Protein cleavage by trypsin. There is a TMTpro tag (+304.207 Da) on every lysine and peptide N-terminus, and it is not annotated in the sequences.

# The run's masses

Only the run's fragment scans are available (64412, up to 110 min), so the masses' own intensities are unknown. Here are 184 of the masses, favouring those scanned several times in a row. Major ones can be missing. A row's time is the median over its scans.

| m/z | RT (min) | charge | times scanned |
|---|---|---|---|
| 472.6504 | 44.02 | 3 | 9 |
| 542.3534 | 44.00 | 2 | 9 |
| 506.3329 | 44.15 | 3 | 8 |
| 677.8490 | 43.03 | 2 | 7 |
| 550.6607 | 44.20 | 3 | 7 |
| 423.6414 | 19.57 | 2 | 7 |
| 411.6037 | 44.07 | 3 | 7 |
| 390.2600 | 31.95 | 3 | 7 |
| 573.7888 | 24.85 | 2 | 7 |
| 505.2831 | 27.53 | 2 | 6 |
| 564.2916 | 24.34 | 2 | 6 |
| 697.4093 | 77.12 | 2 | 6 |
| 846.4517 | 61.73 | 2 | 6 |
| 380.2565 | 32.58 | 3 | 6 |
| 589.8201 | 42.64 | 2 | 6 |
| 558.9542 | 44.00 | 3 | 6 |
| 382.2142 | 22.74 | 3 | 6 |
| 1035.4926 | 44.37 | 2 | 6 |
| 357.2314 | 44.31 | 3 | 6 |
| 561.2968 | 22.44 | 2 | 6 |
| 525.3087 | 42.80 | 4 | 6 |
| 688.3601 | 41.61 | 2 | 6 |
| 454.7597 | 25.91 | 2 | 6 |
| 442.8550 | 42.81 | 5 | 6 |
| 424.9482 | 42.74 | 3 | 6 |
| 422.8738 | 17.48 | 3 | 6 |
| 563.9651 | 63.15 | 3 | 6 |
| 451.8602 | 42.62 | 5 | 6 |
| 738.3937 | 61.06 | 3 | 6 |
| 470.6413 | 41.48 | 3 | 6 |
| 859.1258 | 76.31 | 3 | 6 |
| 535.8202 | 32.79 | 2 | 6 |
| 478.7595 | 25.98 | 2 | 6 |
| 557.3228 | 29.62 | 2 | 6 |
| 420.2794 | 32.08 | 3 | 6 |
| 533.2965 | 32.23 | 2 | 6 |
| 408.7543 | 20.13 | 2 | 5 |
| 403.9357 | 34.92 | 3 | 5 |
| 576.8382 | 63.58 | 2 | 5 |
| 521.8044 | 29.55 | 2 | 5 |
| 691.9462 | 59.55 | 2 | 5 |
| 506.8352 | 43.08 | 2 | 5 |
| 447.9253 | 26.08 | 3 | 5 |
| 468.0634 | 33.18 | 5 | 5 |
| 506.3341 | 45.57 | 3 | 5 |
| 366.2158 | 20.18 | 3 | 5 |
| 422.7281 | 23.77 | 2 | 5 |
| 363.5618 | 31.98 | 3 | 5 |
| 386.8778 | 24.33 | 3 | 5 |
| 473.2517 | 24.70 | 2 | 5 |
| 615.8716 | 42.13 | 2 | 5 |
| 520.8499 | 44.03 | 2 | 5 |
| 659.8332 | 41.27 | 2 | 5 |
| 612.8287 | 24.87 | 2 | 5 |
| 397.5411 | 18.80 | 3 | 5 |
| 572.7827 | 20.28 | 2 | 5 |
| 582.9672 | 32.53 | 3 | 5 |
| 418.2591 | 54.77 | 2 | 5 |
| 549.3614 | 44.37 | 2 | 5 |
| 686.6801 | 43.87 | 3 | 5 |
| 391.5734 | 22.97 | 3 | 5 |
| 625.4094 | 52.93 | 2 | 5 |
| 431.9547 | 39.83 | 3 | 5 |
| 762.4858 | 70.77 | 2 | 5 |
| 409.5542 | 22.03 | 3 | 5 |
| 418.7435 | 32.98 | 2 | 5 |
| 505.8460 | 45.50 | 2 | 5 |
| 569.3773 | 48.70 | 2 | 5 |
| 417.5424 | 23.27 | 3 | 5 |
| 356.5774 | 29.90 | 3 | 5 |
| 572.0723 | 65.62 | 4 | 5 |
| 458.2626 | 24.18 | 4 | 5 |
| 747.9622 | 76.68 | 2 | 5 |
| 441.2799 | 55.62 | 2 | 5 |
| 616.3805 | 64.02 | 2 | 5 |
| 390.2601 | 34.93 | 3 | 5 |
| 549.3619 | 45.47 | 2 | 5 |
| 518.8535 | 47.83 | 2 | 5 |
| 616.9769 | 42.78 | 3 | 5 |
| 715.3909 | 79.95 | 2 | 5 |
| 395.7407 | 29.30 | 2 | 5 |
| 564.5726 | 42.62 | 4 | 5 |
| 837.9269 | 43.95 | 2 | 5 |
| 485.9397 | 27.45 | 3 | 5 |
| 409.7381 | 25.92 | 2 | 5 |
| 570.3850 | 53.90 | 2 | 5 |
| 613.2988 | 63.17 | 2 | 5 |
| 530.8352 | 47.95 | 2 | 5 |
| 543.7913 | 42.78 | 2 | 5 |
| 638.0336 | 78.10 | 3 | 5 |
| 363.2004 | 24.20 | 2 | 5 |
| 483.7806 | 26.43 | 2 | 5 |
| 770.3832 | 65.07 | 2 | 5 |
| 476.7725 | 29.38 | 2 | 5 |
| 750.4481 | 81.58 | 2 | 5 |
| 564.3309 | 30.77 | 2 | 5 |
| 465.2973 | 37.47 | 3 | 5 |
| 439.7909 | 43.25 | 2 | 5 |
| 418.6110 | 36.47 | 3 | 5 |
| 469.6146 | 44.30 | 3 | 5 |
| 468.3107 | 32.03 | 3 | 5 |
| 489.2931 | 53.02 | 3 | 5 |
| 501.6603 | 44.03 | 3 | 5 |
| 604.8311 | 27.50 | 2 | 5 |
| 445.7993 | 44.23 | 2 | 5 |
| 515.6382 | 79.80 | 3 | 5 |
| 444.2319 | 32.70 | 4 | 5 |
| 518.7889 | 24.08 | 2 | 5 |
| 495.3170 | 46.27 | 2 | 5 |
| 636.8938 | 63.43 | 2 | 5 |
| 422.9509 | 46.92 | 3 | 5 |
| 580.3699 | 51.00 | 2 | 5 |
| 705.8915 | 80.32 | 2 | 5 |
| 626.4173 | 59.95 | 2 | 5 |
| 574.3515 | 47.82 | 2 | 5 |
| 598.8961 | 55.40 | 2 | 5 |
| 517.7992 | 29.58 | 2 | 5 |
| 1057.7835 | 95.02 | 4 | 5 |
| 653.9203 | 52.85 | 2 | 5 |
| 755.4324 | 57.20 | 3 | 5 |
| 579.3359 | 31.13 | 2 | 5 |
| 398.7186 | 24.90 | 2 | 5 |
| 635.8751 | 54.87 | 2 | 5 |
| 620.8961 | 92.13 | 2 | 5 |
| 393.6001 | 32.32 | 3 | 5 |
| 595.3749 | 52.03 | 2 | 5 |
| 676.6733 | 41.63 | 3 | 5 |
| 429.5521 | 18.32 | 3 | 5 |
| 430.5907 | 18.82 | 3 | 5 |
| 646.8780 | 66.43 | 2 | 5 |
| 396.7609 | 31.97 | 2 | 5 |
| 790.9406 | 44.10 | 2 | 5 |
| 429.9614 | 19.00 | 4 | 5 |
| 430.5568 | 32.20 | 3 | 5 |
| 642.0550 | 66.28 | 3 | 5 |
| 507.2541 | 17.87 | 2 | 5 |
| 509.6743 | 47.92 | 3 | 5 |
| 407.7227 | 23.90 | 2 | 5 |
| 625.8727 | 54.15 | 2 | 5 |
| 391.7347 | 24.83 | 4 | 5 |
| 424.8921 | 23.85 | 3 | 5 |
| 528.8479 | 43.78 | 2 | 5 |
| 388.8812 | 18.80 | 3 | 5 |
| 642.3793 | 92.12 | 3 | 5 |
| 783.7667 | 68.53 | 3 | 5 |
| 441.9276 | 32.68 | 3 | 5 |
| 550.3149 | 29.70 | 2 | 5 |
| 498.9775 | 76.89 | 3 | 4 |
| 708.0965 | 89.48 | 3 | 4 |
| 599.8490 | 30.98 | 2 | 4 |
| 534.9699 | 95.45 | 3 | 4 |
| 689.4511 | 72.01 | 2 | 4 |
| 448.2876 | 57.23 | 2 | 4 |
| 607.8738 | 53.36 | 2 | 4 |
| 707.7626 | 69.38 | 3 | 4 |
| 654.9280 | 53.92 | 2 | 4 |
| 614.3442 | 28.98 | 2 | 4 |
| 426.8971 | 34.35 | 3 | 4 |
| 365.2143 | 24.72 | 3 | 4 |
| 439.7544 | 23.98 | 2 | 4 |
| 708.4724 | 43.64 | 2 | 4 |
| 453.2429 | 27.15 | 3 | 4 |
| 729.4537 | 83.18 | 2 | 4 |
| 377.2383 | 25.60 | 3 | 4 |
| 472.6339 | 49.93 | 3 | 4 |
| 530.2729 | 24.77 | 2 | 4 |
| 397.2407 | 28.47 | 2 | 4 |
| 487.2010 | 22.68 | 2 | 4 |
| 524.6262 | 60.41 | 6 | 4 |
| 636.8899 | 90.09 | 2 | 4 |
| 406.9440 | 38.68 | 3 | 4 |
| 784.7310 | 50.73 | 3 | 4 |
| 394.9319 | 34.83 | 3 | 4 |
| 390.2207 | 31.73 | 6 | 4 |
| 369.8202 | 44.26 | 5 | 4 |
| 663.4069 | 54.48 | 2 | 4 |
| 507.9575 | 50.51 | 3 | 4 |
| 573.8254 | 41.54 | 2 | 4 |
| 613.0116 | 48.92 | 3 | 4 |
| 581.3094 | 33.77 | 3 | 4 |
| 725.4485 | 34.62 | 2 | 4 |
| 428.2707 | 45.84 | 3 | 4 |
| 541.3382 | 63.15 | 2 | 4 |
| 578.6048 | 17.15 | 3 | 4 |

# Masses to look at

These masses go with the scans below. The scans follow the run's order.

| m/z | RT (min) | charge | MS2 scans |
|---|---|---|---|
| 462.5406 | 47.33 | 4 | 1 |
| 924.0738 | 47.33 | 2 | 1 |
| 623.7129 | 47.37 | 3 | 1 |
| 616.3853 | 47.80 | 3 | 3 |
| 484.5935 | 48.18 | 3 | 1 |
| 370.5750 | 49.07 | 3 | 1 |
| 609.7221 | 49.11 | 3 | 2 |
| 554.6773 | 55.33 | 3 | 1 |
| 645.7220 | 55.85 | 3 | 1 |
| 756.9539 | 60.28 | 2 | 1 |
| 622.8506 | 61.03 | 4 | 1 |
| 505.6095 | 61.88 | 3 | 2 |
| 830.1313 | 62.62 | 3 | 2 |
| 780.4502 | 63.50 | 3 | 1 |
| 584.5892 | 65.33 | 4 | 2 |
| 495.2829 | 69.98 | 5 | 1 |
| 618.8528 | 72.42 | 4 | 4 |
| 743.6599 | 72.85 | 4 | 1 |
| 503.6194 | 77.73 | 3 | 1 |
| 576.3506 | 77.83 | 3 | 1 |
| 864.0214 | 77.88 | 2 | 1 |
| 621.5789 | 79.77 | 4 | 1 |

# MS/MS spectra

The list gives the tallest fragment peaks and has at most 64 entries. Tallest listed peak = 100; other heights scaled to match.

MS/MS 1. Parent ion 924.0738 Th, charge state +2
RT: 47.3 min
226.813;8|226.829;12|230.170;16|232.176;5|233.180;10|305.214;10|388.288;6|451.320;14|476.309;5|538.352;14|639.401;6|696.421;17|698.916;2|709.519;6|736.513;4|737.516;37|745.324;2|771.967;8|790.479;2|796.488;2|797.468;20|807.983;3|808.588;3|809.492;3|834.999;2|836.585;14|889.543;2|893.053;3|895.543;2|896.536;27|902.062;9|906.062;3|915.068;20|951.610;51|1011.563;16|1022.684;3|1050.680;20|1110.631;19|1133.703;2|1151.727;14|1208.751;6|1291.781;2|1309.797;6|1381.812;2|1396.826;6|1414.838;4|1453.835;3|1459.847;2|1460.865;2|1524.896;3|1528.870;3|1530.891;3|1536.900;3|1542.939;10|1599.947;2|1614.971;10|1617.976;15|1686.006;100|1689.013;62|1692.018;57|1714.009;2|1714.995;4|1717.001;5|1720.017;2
Proposed peptide: KVDVTGTSK
Conf.: 99%
Peaks accounted for: 305.214 [cleaved tag] | 451.320 [y_1] | 538.352 [y_2] | 639.401 [y_3] | 696.421 [y_4] | 698.916 [b_8 2+] | 709.519 [a_1] | 737.516 [b_1] | 797.468 [y_5] | 808.588 [a_2] | 836.585 [b_2] | 896.536 [y_6] | 915.068 [precursor-H2O 2+] | 951.610 [b_3] | 1011.563 [y_7] | 1022.684 [a_4] | 1050.680 [b_4] | 1110.631 [y_8] | 1151.727 [b_5] | 1208.751 [b_6] | 1291.781 [b_7-H2O] | 1309.797 [b_7] | 1396.826 [b_8]

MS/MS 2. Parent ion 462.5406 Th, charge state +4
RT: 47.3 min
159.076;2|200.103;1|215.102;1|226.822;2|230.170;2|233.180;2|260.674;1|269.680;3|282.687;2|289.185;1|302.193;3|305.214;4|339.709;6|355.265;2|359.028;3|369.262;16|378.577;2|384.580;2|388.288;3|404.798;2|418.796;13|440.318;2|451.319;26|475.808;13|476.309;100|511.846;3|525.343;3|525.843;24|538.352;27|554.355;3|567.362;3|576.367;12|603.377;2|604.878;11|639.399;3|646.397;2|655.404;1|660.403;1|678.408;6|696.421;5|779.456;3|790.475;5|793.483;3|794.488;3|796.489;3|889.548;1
The same neutral mass as scan 1, in a different charge state and at about the same time. Recurring here: that scan's y_1, y_2, y_3 and y_4.
Proposed peptide: KVDVTGTSK
Conf.: 99%
Peaks accounted for: 159.076 [int. TG] | 215.102 [int. VD] | 260.674 [y_2-H2O 2+] | 269.680 [y_2 2+] | 305.214 [cleaved tag] | 339.709 [y_4-H2O 2+] | 369.262 [b_1 2+] | 418.796 [b_2 2+] | 451.319 [y_1] | 476.309 [b_3 2+] | 525.843 [b_4 2+] | 538.352 [y_2] | 567.362 [b_5-H2O 2+] | 576.367 [b_5 2+] | 604.878 [b_6 2+] | 639.399 [y_3] | 646.397 [b_7-H2O 2+] | 655.404 [b_7 2+] | 678.408 [y_4-H2O] | 696.421 [y_4] | 779.456 [y_5-H2O]

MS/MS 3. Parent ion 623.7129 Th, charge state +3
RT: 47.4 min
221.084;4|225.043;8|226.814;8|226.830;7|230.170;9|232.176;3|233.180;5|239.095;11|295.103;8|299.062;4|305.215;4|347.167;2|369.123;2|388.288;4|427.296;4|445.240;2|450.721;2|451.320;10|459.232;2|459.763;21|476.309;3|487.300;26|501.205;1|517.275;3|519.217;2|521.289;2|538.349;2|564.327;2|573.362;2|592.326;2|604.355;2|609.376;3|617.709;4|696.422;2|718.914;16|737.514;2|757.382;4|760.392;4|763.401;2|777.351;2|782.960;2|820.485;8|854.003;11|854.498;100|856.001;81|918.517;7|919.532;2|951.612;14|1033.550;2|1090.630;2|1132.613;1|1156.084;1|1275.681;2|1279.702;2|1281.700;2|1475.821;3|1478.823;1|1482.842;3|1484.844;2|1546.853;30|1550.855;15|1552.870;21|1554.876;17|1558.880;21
Proposed peptide: none found

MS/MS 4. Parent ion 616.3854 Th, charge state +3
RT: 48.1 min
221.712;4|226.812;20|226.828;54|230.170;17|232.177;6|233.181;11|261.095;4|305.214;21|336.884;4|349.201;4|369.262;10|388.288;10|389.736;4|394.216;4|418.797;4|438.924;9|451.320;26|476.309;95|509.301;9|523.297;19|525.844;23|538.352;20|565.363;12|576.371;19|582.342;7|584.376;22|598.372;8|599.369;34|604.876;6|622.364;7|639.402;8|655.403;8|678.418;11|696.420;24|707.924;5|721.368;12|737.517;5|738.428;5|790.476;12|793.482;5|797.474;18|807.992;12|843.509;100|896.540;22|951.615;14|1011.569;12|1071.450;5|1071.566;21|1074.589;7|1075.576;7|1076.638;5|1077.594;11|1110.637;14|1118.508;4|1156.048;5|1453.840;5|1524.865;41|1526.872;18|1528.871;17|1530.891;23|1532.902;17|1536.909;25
The same neutral mass as scan 2, in a different charge state. Recurring here: that scan's b_4 2+, b_5 2+, b_6 2+, b_7 2+, y_1, y_2, y_3 and y_4.
Proposed peptide: KVDVTGTSK
Conf.: 99%
Peaks accounted for: 305.214 [cleaved tag] | 369.262 [b_1 2+] | 418.797 [b_2 2+] | 451.320 [y_1] | 476.309 [b_3 2+] | 525.844 [b_4 2+] | 538.352 [y_2] | 576.371 [b_5 2+] | 604.876 [b_6 2+] | 622.364 [y_3-NH3] | 639.402 [y_3] | 655.403 [b_7 2+] | 678.418 [y_4-H2O] | 696.420 [y_4] | 737.517 [b_1] | 797.474 [y_5] | 896.540 [y_6] | 951.615 [b_3] | 1011.569 [y_7] | 1110.637 [y_8]

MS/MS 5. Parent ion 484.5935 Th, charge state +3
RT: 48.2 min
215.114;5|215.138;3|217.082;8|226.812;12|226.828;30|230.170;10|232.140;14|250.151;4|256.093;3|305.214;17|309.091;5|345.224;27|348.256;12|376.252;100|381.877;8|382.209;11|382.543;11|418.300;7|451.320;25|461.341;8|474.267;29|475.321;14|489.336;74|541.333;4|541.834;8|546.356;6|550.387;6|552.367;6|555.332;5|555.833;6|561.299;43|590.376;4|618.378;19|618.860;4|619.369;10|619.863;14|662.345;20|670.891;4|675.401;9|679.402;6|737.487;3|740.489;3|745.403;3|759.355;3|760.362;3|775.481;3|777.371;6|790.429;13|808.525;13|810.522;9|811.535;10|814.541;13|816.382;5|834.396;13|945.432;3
Proposed peptide: ALEGDTSEIGR
Conf.: 99%
Peaks accounted for: 215.114 [y_2-NH3] | 217.082 [int. DT] | 232.140 [y_2] | 305.214 [cleaved tag] | 345.224 [y_3] | 348.256 [a_1] | 376.252 [b_1] | 461.341 [a_2] | 474.267 [y_4] | 489.336 [b_2] | 561.299 [y_5] | 618.378 [b_3] | 662.345 [y_6] | 675.401 [b_4] | 777.371 [y_7] | 790.429 [b_5] | 816.382 [y_8-H2O] | 834.396 [y_8] | 945.432 [y_9-H2O]

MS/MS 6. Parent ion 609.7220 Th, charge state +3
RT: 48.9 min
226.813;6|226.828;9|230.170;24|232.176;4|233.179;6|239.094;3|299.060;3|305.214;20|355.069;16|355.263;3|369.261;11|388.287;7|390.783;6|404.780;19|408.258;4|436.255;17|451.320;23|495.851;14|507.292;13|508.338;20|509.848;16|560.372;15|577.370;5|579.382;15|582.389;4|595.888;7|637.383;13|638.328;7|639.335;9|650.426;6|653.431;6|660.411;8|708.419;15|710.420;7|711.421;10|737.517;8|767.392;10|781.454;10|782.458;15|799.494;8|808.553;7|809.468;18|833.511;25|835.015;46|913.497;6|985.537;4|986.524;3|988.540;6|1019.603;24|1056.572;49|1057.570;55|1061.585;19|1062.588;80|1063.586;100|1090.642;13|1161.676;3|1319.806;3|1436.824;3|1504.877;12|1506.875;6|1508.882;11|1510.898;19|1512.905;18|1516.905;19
Proposed peptide: KAPLTAEGK
Conf.: 99%
Peaks accounted for: 305.214 [cleaved tag] | 369.261 [b_1 2+] | 404.780 [b_2 2+] | 451.320 [y_1] | 508.338 [y_2] | 509.848 [b_4 2+] | 560.372 [b_5 2+] | 595.888 [b_6 2+] | 637.383 [y_3] | 660.411 [b_7 2+] | 708.419 [y_4] | 737.517 [b_1] | 808.553 [b_2] | 809.468 [y_5] | 1019.603 [y_7] | 1090.642 [y_8] | 1319.806 [b_7]

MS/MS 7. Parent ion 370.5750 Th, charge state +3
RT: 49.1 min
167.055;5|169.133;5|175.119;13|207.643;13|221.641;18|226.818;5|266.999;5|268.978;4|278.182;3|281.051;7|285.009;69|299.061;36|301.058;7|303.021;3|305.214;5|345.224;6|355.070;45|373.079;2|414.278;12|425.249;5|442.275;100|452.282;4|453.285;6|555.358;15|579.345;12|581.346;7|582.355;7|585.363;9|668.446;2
Proposed peptide: HLLPVAR
Conf.: 95%
Peaks accounted for: 175.119 [y_1] | 221.641 [b_1 2+] | 278.182 [b_2 2+] | 305.214 [cleaved tag] | 345.224 [y_3] | 414.278 [a_1] | 425.249 [y_4-NH3] | 442.275 [b_1] | 555.358 [b_2] | 668.446 [b_3]

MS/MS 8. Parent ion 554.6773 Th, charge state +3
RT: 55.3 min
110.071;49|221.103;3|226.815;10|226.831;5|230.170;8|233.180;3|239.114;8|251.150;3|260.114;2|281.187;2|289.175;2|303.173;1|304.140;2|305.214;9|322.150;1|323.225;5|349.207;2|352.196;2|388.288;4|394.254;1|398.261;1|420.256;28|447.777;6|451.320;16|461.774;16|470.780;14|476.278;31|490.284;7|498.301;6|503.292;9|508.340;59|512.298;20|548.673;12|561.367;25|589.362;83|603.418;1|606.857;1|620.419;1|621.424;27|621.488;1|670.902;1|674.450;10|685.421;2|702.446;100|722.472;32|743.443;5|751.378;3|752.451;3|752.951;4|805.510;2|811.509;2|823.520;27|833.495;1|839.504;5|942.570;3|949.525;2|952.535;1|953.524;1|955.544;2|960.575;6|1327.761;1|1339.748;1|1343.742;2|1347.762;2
Proposed peptide: NGIIHTTIGK
Conf.: 99%
Peaks accounted for: 110.071 [imm. H] | 221.103 [int. HT-H2O] | 239.114 [int. HT] | 251.150 [int. IH] | 305.214 [cleaved tag] | 352.196 [int. IHT] | 420.256 [b_5 2+] | 451.320 [y_1] | 461.774 [b_6-H2O 2+] | 470.780 [b_6 2+] | 476.278 [b_2] | 508.340 [y_2] | 512.298 [b_7-H2O 2+] | 548.673 [precursor-H2O 3+] | 561.367 [a_3] | 589.362 [b_3] | 603.418 [y_3-H2O] | 621.424 [y_3] | 674.450 [a_4] | 685.421 [b_4-NH3] | 702.446 [b_4] | 722.472 [y_4] | 805.510 [y_5-H2O] | 811.509 [a_5] | 823.520 [y_5] | 839.504 [b_5] | 942.570 [y_6-H2O] | 960.575 [y_6]

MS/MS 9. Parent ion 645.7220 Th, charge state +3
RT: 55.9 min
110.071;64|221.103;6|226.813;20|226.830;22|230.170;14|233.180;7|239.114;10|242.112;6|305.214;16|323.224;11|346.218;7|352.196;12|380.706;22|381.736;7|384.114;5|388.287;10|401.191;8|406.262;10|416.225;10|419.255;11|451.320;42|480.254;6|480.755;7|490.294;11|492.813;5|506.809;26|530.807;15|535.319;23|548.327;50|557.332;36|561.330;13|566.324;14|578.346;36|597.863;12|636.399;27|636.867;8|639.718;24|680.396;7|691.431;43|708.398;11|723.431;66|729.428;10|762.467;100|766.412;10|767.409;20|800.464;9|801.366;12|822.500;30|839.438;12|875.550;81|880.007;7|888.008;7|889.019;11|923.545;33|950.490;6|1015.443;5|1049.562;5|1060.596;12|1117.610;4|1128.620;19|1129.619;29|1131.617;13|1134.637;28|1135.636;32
Proposed peptide: TTALALHTVSGQK
Conf.: 99%
Peaks accounted for: 110.071 [imm. H] | 221.103 [int. HT-H2O] | 239.114 [int. HT] | 305.214 [cleaved tag] | 352.196 [int. LHT] | 406.262 [b_1] | 451.320 [y_1] | 506.809 [b_7 2+] | 530.807 [y_7 2+] | 548.327 [b_8-H2O 2+] | 557.332 [b_8 2+] | 578.346 [b_3] | 597.863 [b_9-H2O 2+] | 636.399 [y_3] | 639.718 [precursor-H2O 3+] | 691.431 [b_4] | 723.431 [y_4] | 762.467 [b_5] | 822.500 [y_5] | 875.550 [b_6] | 923.545 [y_6] | 1060.596 [y_7]

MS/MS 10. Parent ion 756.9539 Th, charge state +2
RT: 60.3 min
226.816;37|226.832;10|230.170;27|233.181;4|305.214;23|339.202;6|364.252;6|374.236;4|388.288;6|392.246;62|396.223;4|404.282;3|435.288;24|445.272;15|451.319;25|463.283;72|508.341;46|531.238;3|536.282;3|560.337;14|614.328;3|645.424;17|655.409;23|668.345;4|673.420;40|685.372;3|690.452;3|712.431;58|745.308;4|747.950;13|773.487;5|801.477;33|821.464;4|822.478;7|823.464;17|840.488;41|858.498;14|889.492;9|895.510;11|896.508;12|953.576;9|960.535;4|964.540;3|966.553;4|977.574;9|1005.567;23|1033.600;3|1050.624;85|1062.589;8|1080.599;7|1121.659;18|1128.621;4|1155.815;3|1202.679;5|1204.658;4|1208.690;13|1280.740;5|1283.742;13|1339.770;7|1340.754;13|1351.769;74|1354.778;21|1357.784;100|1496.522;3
Proposed peptide: SAPIQGFGK
Conf.: 99%
Peaks accounted for: 305.214 [cleaved tag] | 339.202 [int. PIQ] | 364.252 [a_1] | 392.246 [b_1] | 396.223 [int. PIQG] | 435.288 [a_2] | 445.272 [b_2-H2O] | 451.319 [y_1] | 463.283 [b_2] | 508.341 [y_2] | 560.337 [b_3] | 645.424 [a_4] | 655.409 [y_3] | 673.420 [b_4] | 712.431 [y_4] | 747.950 [precursor-H2O 2+] | 773.487 [a_5] | 801.477 [b_5] | 823.464 [y_5-NH3] | 840.488 [y_5] | 858.498 [b_6] | 953.576 [y_6] | 977.574 [a_7] | 1005.567 [b_7] | 1033.600 [y_7-NH3] | 1050.624 [y_7] | 1062.589 [b_8] | 1121.659 [y_8]

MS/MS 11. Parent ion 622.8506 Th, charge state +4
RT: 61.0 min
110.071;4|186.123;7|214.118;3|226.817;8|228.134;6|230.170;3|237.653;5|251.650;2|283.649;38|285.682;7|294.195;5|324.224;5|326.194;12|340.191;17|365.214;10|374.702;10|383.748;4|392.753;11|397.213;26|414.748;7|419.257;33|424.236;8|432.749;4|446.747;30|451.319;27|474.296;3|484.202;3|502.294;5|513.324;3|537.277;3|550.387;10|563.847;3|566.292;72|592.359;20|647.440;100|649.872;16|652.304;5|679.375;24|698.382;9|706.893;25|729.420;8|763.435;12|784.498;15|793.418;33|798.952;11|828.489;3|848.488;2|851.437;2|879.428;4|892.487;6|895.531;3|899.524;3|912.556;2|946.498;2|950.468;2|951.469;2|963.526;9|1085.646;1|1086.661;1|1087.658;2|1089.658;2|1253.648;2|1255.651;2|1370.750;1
Proposed peptide: NM(ox)INVALNN(deam)GTLQHPVK
Conf.: 98%
Peaks accounted for: 110.071 [imm. H] | 186.123 [int. NV-CO] | 214.118 [int. NV] | 228.134 [int. IN] | 324.224 [y_3 2+] | 392.753 [y_4 2+] | 419.257 [b_1] | 451.319 [y_1] | 502.294 [b_2-CH4SO] | 513.324 [y_6 2+] | 550.387 [y_2] | 563.847 [y_7 2+] | 566.292 [b_2] | 592.359 [y_8 2+] | 647.440 [y_3] | 649.872 [y_9 2+] | 679.375 [b_3] | 698.382 [y_10-NH3 2+] | 706.893 [y_10 2+] | 729.420 [b_4-CH4SO] | 763.435 [y_11 2+] | 784.498 [y_4] | 793.418 [b_4] | 798.952 [y_12 2+] | 828.489 [b_5-CH4SO] | 848.488 [y_13 2+] | 892.487 [b_5] | 895.531 [y_5-NH3] | 899.524 [b_6-CH4SO] | 912.556 [y_5] | 946.498 [b_6-NH3] | 963.526 [b_6]

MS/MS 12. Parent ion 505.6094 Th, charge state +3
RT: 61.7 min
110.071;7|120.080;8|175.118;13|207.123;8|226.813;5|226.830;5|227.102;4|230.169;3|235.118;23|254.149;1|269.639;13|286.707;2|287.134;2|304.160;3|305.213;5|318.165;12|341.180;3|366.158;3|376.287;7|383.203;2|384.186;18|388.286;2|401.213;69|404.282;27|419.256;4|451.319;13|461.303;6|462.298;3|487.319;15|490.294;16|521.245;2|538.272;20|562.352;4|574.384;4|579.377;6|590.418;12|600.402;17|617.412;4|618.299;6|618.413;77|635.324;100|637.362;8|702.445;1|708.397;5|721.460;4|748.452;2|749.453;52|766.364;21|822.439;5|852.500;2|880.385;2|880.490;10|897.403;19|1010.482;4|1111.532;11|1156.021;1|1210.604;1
Proposed peptide: VTIMMPHPER
Conf.: 99%
Peaks accounted for: 110.071 [imm. H] | 175.118 [y_1] | 207.123 [int. PH-CO] | 227.102 [int. PE] | 235.118 [int. PH] | 269.639 [y_4 2+] | 287.134 [y_2-NH3] | 304.160 [y_2] | 305.213 [cleaved tag] | 318.165 [y_5 2+] | 366.158 [int. MPH] | 376.287 [a_1] | 383.203 [y_3-H2O] | 384.186 [y_3-NH3] | 401.213 [y_3] | 404.282 [b_1] | 487.319 [b_2-H2O] | 521.245 [y_4-NH3] | 538.272 [y_4] | 590.418 [a_3] | 600.402 [b_3-H2O] | 618.299 [y_5-NH3] | 618.413 [b_3] | 635.324 [y_5] | 721.460 [a_4] | 749.453 [b_4] | 766.364 [y_6] | 852.500 [a_5] | 880.385 [y_7-NH3] | 880.490 [b_5] | 897.403 [y_7] | 1010.482 [y_8] | 1111.532 [y_9]

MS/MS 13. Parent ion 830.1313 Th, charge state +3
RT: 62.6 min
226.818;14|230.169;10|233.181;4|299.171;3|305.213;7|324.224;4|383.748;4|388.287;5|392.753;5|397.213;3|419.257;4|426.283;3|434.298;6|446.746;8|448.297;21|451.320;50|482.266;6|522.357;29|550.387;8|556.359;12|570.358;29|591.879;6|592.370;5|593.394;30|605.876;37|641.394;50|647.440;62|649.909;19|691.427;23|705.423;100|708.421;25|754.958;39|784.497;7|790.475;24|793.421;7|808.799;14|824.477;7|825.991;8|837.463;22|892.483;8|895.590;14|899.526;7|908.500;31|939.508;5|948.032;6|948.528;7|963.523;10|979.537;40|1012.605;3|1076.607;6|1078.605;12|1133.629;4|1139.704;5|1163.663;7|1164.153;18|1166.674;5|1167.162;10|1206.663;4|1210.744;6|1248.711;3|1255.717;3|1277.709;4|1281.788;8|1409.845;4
Same neutral mass as scan 11, at another charge, but 2 min later. Shared peaks include that scan's b_5, b_6, y_1, y_2, y_3, y_3 2+, y_4 and y_4 2+.
Proposed peptide: NM(ox)INVALNN(deam)GTLQHPVK
Conf.: 55%
Lower-ranked matches: NM(ox)INVALNNGTLQ(deam)HPVK, 30%; NM(ox)INVALN(deam)NGTLQHPVK, 10%
Too few site-determining ions to place the modification firmly.
Peaks accounted for, assuming the first: 305.213 [cleaved tag] | 324.224 [y_3 2+] | 392.753 [y_4 2+] | 419.257 [b_1] | 451.320 [y_1] | 550.387 [y_2] | 647.440 [y_3] | 784.497 [y_4] | 793.421 [b_4] | 808.799 [precursor-CH4SO 3+] | 892.483 [b_5] | 899.526 [b_6-CH4SO] | 963.523 [b_6] | 1012.605 [b_7-CH4SO] | 1076.607 [b_7] | 1166.674 [y_8-NH3]

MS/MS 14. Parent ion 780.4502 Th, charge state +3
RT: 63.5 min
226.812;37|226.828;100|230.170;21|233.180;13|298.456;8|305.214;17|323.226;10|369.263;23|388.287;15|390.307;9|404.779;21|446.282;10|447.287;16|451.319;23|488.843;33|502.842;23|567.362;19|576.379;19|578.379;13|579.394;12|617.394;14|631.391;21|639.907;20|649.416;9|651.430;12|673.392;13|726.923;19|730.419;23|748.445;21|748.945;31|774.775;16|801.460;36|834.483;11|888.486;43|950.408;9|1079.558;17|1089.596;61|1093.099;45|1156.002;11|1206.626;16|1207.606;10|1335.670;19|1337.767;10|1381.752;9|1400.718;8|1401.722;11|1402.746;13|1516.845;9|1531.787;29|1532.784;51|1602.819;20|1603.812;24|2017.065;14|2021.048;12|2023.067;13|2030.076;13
Proposed peptide: KAPVEQW(kyn)SAGATGLGVR
Conf.: 90%
Peaks accounted for: 305.214 [cleaved tag] | 369.263 [b_1 2+] | 404.779 [b_2 2+] | 502.842 [b_4 2+] | 567.362 [b_5 2+] | 631.391 [b_6 2+] | 673.392 [y_7] | 730.419 [y_8] | 774.775 [precursor-NH3 3+] | 801.460 [y_9] | 888.486 [y_10] | 1206.626 [y_12] | 1335.670 [y_13] | 1531.787 [y_15] | 1532.784 [y_15 isotope] | 1602.819 [y_16] | 1603.812 [y_16 isotope]

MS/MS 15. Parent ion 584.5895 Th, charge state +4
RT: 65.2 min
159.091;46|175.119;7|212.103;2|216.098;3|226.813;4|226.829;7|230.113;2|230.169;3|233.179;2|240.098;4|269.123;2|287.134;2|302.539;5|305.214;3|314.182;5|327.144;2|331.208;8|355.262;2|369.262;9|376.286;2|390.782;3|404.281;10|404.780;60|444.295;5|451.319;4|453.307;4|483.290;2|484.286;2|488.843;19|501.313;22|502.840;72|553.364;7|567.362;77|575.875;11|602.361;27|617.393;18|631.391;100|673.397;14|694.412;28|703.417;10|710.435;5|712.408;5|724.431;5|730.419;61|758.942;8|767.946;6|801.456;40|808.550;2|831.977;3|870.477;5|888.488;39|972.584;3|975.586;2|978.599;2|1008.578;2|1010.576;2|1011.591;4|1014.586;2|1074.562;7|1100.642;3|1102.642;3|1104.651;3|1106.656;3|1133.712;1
Compared with scan 14, this peptide measures about 4.00 Da lighter. Shared peaks include scan 14's b_2 2+, b_4 2+, b_5 2+, b_6 2+, y_7, y_8, y_9 and y_10.
Proposed peptide: KAPVEQWSAGATGLGVR
Conf.: 99%
Peaks accounted for: 159.091 [imm. W] | 175.119 [y_1] | 212.103 [int. GAT-H2O] | 216.098 [int. SAG] | 230.113 [int. GAT] | 287.134 [int. SAGA] | 305.214 [cleaved tag] | 314.182 [y_3-NH3] | 331.208 [y_3] | 369.262 [b_1 2+] | 404.780 [b_2 2+] | 444.295 [y_4] | 453.307 [b_3 2+] | 484.286 [y_5-NH3] | 501.313 [y_5] | 502.840 [b_4 2+] | 567.362 [b_5 2+] | 602.361 [y_6] | 631.391 [b_6 2+] | 673.397 [y_7] | 712.408 [y_8-H2O] | 724.431 [b_7 2+] | 730.419 [y_8] | 758.942 [b_8-H2O 2+] | 767.946 [b_8 2+] | 801.456 [y_9] | 808.550 [b_2] | 831.977 [b_10 2+] | 870.477 [y_10-H2O] | 888.488 [y_10] | 1074.562 [y_11] | 1133.712 [b_5]

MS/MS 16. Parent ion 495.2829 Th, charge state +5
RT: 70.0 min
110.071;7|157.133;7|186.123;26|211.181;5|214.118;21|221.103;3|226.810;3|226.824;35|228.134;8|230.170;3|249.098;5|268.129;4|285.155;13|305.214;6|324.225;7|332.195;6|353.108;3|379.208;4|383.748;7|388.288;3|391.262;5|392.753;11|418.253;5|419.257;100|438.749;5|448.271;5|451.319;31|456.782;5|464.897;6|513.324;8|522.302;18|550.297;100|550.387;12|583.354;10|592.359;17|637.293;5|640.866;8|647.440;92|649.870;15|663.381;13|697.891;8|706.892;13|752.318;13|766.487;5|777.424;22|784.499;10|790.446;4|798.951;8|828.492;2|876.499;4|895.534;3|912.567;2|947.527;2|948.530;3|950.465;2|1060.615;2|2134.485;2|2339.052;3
Against scan 11, this peptide measures about 16.00 Da lighter. Recurring here: that scan's y_3 2+, y_4, y_4 2+, y_6 2+, y_8 2+, y_9 2+, y_10 2+ and y_12 2+. Shifted by that mass: scan 11's b_2 to 550.297, b_3 to 663.381, b_4 to 777.424, b_5 to 876.499, b_6 to 947.527.
Proposed peptide: NMINVALNN(deam)GTLQHPVK
Conf.: 98%
Peaks accounted for: 110.071 [imm. H] | 186.123 [int. NV-CO] | 214.118 [int. NV] | 228.134 [int. IN] | 285.155 [int. NVA] | 305.214 [cleaved tag] | 324.225 [y_3 2+] | 379.208 [int. LQH] | 391.262 [a_1] | 392.753 [y_4 2+] | 419.257 [b_1] | 448.271 [y_5-NH3 2+] | 451.319 [y_1] | 456.782 [y_5 2+] | 513.324 [y_6 2+] | 522.302 [a_2] | 550.297 [b_2] | 550.387 [y_2] | 583.354 [y_8-H2O 2+] | 592.359 [y_8 2+] | 640.866 [y_9-H2O 2+] | 647.440 [y_3] | 649.870 [y_9 2+] | 663.381 [b_3] | 697.891 [y_10-H2O 2+] | 706.892 [y_10 2+] | 766.487 [y_4-H2O] | 777.424 [b_4] | 784.499 [y_4] | 790.446 [y_12-NH3 2+] | 798.951 [y_12 2+] | 876.499 [b_5] | 895.534 [y_5-NH3] | 947.527 [b_6] | 1060.615 [b_7]

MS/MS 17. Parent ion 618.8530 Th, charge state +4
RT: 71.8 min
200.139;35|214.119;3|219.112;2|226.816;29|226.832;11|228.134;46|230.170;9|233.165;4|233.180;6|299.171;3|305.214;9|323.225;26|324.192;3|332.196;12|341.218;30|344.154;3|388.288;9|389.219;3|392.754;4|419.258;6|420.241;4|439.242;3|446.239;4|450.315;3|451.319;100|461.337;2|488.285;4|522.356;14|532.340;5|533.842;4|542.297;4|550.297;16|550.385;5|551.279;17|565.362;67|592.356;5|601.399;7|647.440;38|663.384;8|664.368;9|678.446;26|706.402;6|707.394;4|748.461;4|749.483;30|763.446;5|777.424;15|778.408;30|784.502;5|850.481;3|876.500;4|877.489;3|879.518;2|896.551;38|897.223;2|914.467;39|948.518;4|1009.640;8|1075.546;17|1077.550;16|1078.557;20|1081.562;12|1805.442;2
The same neutral mass as scan 16, in a different charge state, but 2 min later. A modification may sit on another residue here, which would move the fragments between the two sites. Shared peaks include scan 16's b_2, b_3, y_1, y_2, y_3, y_4, y_4 2+ and y_8 2+.
Proposed peptide: NMIN(deam)VALNNGTLQHPVK
Conf.: 70%
Lower-ranked matches: N(deam)MINVALNNGTLQHPVK, 15%
Too few site-determining ions to place the modification firmly.
Peaks accounted for, assuming the first: 299.171 [int. ALN] | 305.214 [cleaved tag] | 392.754 [y_4 2+] | 419.258 [b_1] | 451.319 [y_1] | 550.297 [b_2] | 550.385 [y_2] | 592.356 [y_8 2+] | 647.440 [y_3] | 663.384 [b_3] | 706.402 [y_10 2+] | 778.408 [b_4] | 784.502 [y_4] | 877.489 [b_5] | 948.518 [b_6]

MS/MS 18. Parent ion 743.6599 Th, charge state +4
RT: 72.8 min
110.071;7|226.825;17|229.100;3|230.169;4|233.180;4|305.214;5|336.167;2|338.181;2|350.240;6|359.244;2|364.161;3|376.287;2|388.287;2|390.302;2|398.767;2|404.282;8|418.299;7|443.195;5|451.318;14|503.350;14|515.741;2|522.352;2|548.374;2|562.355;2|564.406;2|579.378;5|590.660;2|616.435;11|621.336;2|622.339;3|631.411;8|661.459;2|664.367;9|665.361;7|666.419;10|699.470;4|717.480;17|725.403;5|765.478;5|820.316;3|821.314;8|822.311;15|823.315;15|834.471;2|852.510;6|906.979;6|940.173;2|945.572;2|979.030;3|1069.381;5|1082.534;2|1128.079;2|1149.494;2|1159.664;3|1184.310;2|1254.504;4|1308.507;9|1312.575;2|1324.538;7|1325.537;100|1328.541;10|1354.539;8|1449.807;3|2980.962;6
Proposed peptide: VVITPMVDPEHPLSHYSVSQK
Conf.: 99%
Peaks accounted for: 110.071 [imm. H] | 305.214 [cleaved tag] | 338.181 [int. LSH] | 364.161 [int. PEH] | 376.287 [a_1] | 404.282 [b_1] | 443.195 [int. PMVD] | 451.318 [y_1] | 503.350 [b_2] | 562.355 [y_2-NH3] | 579.378 [y_2] | 616.435 [b_3] | 699.470 [b_4-H2O] | 717.480 [b_4] | 725.403 [y_10 2+] | 765.478 [y_4] | 852.510 [y_5] | 906.979 [y_13 2+] | 945.572 [b_6] | 979.030 [b_15 2+] | 1128.079 [y_17 2+] | 1159.664 [b_8] | 1449.807 [y_10]

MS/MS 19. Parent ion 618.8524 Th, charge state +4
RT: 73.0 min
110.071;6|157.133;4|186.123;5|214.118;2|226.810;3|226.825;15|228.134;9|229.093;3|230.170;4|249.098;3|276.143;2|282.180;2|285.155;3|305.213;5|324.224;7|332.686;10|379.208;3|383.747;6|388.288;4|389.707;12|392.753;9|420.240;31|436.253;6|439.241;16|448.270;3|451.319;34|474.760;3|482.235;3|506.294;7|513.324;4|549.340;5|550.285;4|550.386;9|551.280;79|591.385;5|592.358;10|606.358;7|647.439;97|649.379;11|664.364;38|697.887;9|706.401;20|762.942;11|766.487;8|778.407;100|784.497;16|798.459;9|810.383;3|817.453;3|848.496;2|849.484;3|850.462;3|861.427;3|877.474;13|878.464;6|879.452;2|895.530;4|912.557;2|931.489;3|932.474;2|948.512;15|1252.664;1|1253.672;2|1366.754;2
Same neutral mass as scan 16, at another charge, but 3 min later. A modification may sit on another residue here, which would move the fragments between the two sites. The peaks in common include scan 16's y_1, y_2, y_3, y_3 2+, y_4, y_4 2+, y_6 2+ and y_8 2+.
Proposed peptide: N(deam)MINVALNNGTLQHPVK
Conf.: 99%
Peaks accounted for: 110.071 [imm. H] | 186.123 [int. NV-CO] | 214.118 [int. NV] | 228.134 [int. IN] | 229.093 [int. NN] | 285.155 [int. NVA] | 305.213 [cleaved tag] | 324.224 [y_3 2+] | 379.208 [int. LQH] | 392.753 [y_4 2+] | 420.240 [b_1] | 448.270 [y_5-NH3 2+] | 451.319 [y_1] | 513.324 [y_6 2+] | 550.386 [y_2] | 551.280 [b_2] | 592.358 [y_8 2+] | 647.439 [y_3] | 649.379 [y_9 2+] | 664.364 [b_3] | 697.887 [y_10-NH3 2+] | 706.401 [y_10 2+] | 762.942 [y_11 2+] | 766.487 [y_4-H2O] | 778.407 [b_4] | 784.497 [y_4] | 798.459 [y_12 2+] | 849.484 [a_5] | 877.474 [b_5] | 895.530 [y_5-NH3] | 912.557 [y_5] | 931.489 [b_6-NH3] | 948.512 [b_6]

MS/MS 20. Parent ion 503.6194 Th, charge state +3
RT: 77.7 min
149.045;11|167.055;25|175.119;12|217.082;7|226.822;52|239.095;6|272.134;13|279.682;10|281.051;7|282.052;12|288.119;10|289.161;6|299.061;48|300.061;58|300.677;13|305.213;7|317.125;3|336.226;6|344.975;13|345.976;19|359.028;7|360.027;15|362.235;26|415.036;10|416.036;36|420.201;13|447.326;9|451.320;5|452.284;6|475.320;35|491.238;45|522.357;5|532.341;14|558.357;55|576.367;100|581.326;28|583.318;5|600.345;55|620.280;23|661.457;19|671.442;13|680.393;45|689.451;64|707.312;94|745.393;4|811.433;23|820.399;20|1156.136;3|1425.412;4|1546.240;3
Proposed peptide: GITLISEAMNR
Conf.: 99%
Peaks accounted for: 175.119 [y_1] | 217.082 [int. SE] | 272.134 [y_2-NH3] | 288.119 [int. SEA] | 289.161 [y_2] | 305.213 [cleaved tag] | 317.125 [int. AMN] | 362.235 [b_1] | 420.201 [y_3] | 447.326 [a_2] | 475.320 [b_2] | 491.238 [y_4] | 558.357 [b_3-H2O] | 576.367 [b_3] | 620.280 [y_5] | 661.457 [a_4] | 671.442 [b_4-H2O] | 689.451 [b_4] | 707.312 [y_6] | 820.399 [y_7]

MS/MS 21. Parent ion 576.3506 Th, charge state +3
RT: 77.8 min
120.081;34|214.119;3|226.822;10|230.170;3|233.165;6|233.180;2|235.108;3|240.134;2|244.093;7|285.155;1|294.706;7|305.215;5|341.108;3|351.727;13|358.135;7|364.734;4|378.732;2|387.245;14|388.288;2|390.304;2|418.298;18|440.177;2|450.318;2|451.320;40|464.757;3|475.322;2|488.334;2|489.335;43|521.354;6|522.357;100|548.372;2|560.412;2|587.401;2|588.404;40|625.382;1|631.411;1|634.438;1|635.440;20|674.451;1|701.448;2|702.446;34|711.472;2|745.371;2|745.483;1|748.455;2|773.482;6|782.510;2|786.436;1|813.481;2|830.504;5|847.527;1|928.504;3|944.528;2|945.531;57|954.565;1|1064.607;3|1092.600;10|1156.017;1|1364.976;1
Proposed peptide: LAVNAGDFIAK
Conf.: 99%
Peaks accounted for: 120.081 [imm. F] | 214.119 [int. VN] | 244.093 [int. AGD] | 285.155 [int. AVN] | 305.215 [cleaved tag] | 358.135 [int. NAGD] | 390.304 [a_1] | 418.298 [b_1] | 451.320 [y_1] | 489.335 [b_2] | 522.357 [y_2] | 560.412 [a_3] | 588.404 [b_3] | 635.440 [y_3] | 674.451 [a_4] | 702.446 [b_4] | 773.482 [b_5] | 782.510 [y_4] | 813.481 [b_6-NH3] | 830.504 [b_6] | 928.504 [b_7-NH3] | 945.531 [b_7] | 954.565 [y_6] | 1064.607 [a_8] | 1092.600 [b_8]

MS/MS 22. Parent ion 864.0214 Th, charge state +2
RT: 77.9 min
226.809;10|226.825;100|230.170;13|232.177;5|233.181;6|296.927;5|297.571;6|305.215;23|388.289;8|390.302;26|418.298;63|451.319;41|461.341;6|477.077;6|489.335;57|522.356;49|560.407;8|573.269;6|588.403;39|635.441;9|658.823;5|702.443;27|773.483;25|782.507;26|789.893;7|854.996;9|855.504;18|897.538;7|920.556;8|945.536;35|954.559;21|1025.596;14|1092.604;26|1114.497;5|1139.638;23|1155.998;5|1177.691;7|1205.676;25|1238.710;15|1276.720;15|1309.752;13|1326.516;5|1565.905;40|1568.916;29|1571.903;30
Same neutral mass as scan 21, at another charge and at about the same time. Shared peaks include scan 21's b_5, b_7, b_8, y_1, y_2, y_3, y_4 and y_6.
Proposed peptide: LAVNAGDFIAK
Conf.: 99%
Peaks accounted for: 305.215 [cleaved tag] | 390.302 [a_1] | 418.298 [b_1] | 451.319 [y_1] | 461.341 [a_2] | 489.335 [b_2] | 522.356 [y_2] | 560.407 [a_3] | 588.403 [b_3] | 635.441 [y_3] | 702.443 [b_4] | 773.483 [b_5] | 782.507 [y_4] | 855.504 [precursor-NH3 2+] | 897.538 [y_5] | 945.536 [b_7] | 954.559 [y_6] | 1025.596 [y_7] | 1092.604 [b_8] | 1139.638 [y_8] | 1177.691 [a_9] | 1205.676 [b_9] | 1238.710 [y_9] | 1276.720 [b_10] | 1309.752 [y_10]

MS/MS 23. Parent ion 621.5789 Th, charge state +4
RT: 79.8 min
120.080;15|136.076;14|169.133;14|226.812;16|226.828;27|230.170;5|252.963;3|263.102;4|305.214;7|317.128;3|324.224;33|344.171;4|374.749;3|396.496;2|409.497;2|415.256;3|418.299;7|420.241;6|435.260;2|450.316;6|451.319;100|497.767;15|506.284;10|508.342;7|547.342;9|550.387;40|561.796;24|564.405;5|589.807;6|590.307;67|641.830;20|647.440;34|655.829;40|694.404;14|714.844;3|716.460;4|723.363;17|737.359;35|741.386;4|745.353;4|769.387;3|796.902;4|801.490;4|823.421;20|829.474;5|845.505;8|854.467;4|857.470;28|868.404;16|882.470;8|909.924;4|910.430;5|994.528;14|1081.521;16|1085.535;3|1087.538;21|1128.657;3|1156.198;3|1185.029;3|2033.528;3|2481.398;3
Proposed peptide: LEFYHQGMYFDTPVK
Conf.: 99%
Peaks accounted for: 120.080 [imm. F] | 136.076 [imm. Y] | 263.102 [int. FD] | 305.214 [cleaved tag] | 317.128 [int. QGM] | 324.224 [y_3 2+] | 374.749 [y_4 2+] | 418.299 [b_1] | 451.319 [y_1] | 497.767 [b_5 2+] | 547.342 [b_2] | 550.387 [y_2] | 561.796 [b_6 2+] | 590.307 [b_7 2+] | 647.440 [y_3] | 655.829 [b_8 2+] | 694.404 [b_3] | 737.359 [b_9 2+] | 829.474 [a_4] | 845.505 [y_5-H2O] | 857.470 [b_4] | 868.404 [b_11 2+] | 909.924 [b_12-H2O 2+] | 910.430 [b_12-H2O 2+ isotope] | 994.528 [b_5]

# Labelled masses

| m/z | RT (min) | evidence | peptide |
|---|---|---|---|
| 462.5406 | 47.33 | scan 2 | KVDVTGTSK |
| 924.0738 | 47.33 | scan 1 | KVDVTGTSK |
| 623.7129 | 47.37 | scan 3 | unlabelled |
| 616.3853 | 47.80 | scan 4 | KVDVTGTSK |
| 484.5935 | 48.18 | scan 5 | ALEGDTSEIGR |
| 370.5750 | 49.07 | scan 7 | HLLPVAR |
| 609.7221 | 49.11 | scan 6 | KAPLTAEGK |
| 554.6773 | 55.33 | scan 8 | NGIIHTTIGK |
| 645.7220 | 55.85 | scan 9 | TTALALHTVSGQK |
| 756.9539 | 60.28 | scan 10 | SAPIQGFGK |
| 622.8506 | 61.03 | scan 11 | NM(ox)INVALNN(deam)GTLQHPVK |
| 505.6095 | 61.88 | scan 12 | VTIMMPHPER |
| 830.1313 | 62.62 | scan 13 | NM(ox)INVALNN(deam)GTLQHPVK (site uncertain) |
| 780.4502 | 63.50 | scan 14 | KAPVEQW(kyn)SAGATGLGVR |
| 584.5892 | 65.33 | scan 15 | KAPVEQWSAGATGLGVR |
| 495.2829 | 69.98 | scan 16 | NMINVALNN(deam)GTLQHPVK |
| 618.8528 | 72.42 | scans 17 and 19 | N(deam)MINVALNNGTLQHPVK |
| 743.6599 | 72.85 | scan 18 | VVITPMVDPEHPLSHYSVSQK |
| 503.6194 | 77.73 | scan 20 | GITLISEAMNR |
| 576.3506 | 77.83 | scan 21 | LAVNAGDFIAK |
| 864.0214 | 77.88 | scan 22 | LAVNAGDFIAK |
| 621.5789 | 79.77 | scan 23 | LEFYHQGMYFDTPVK |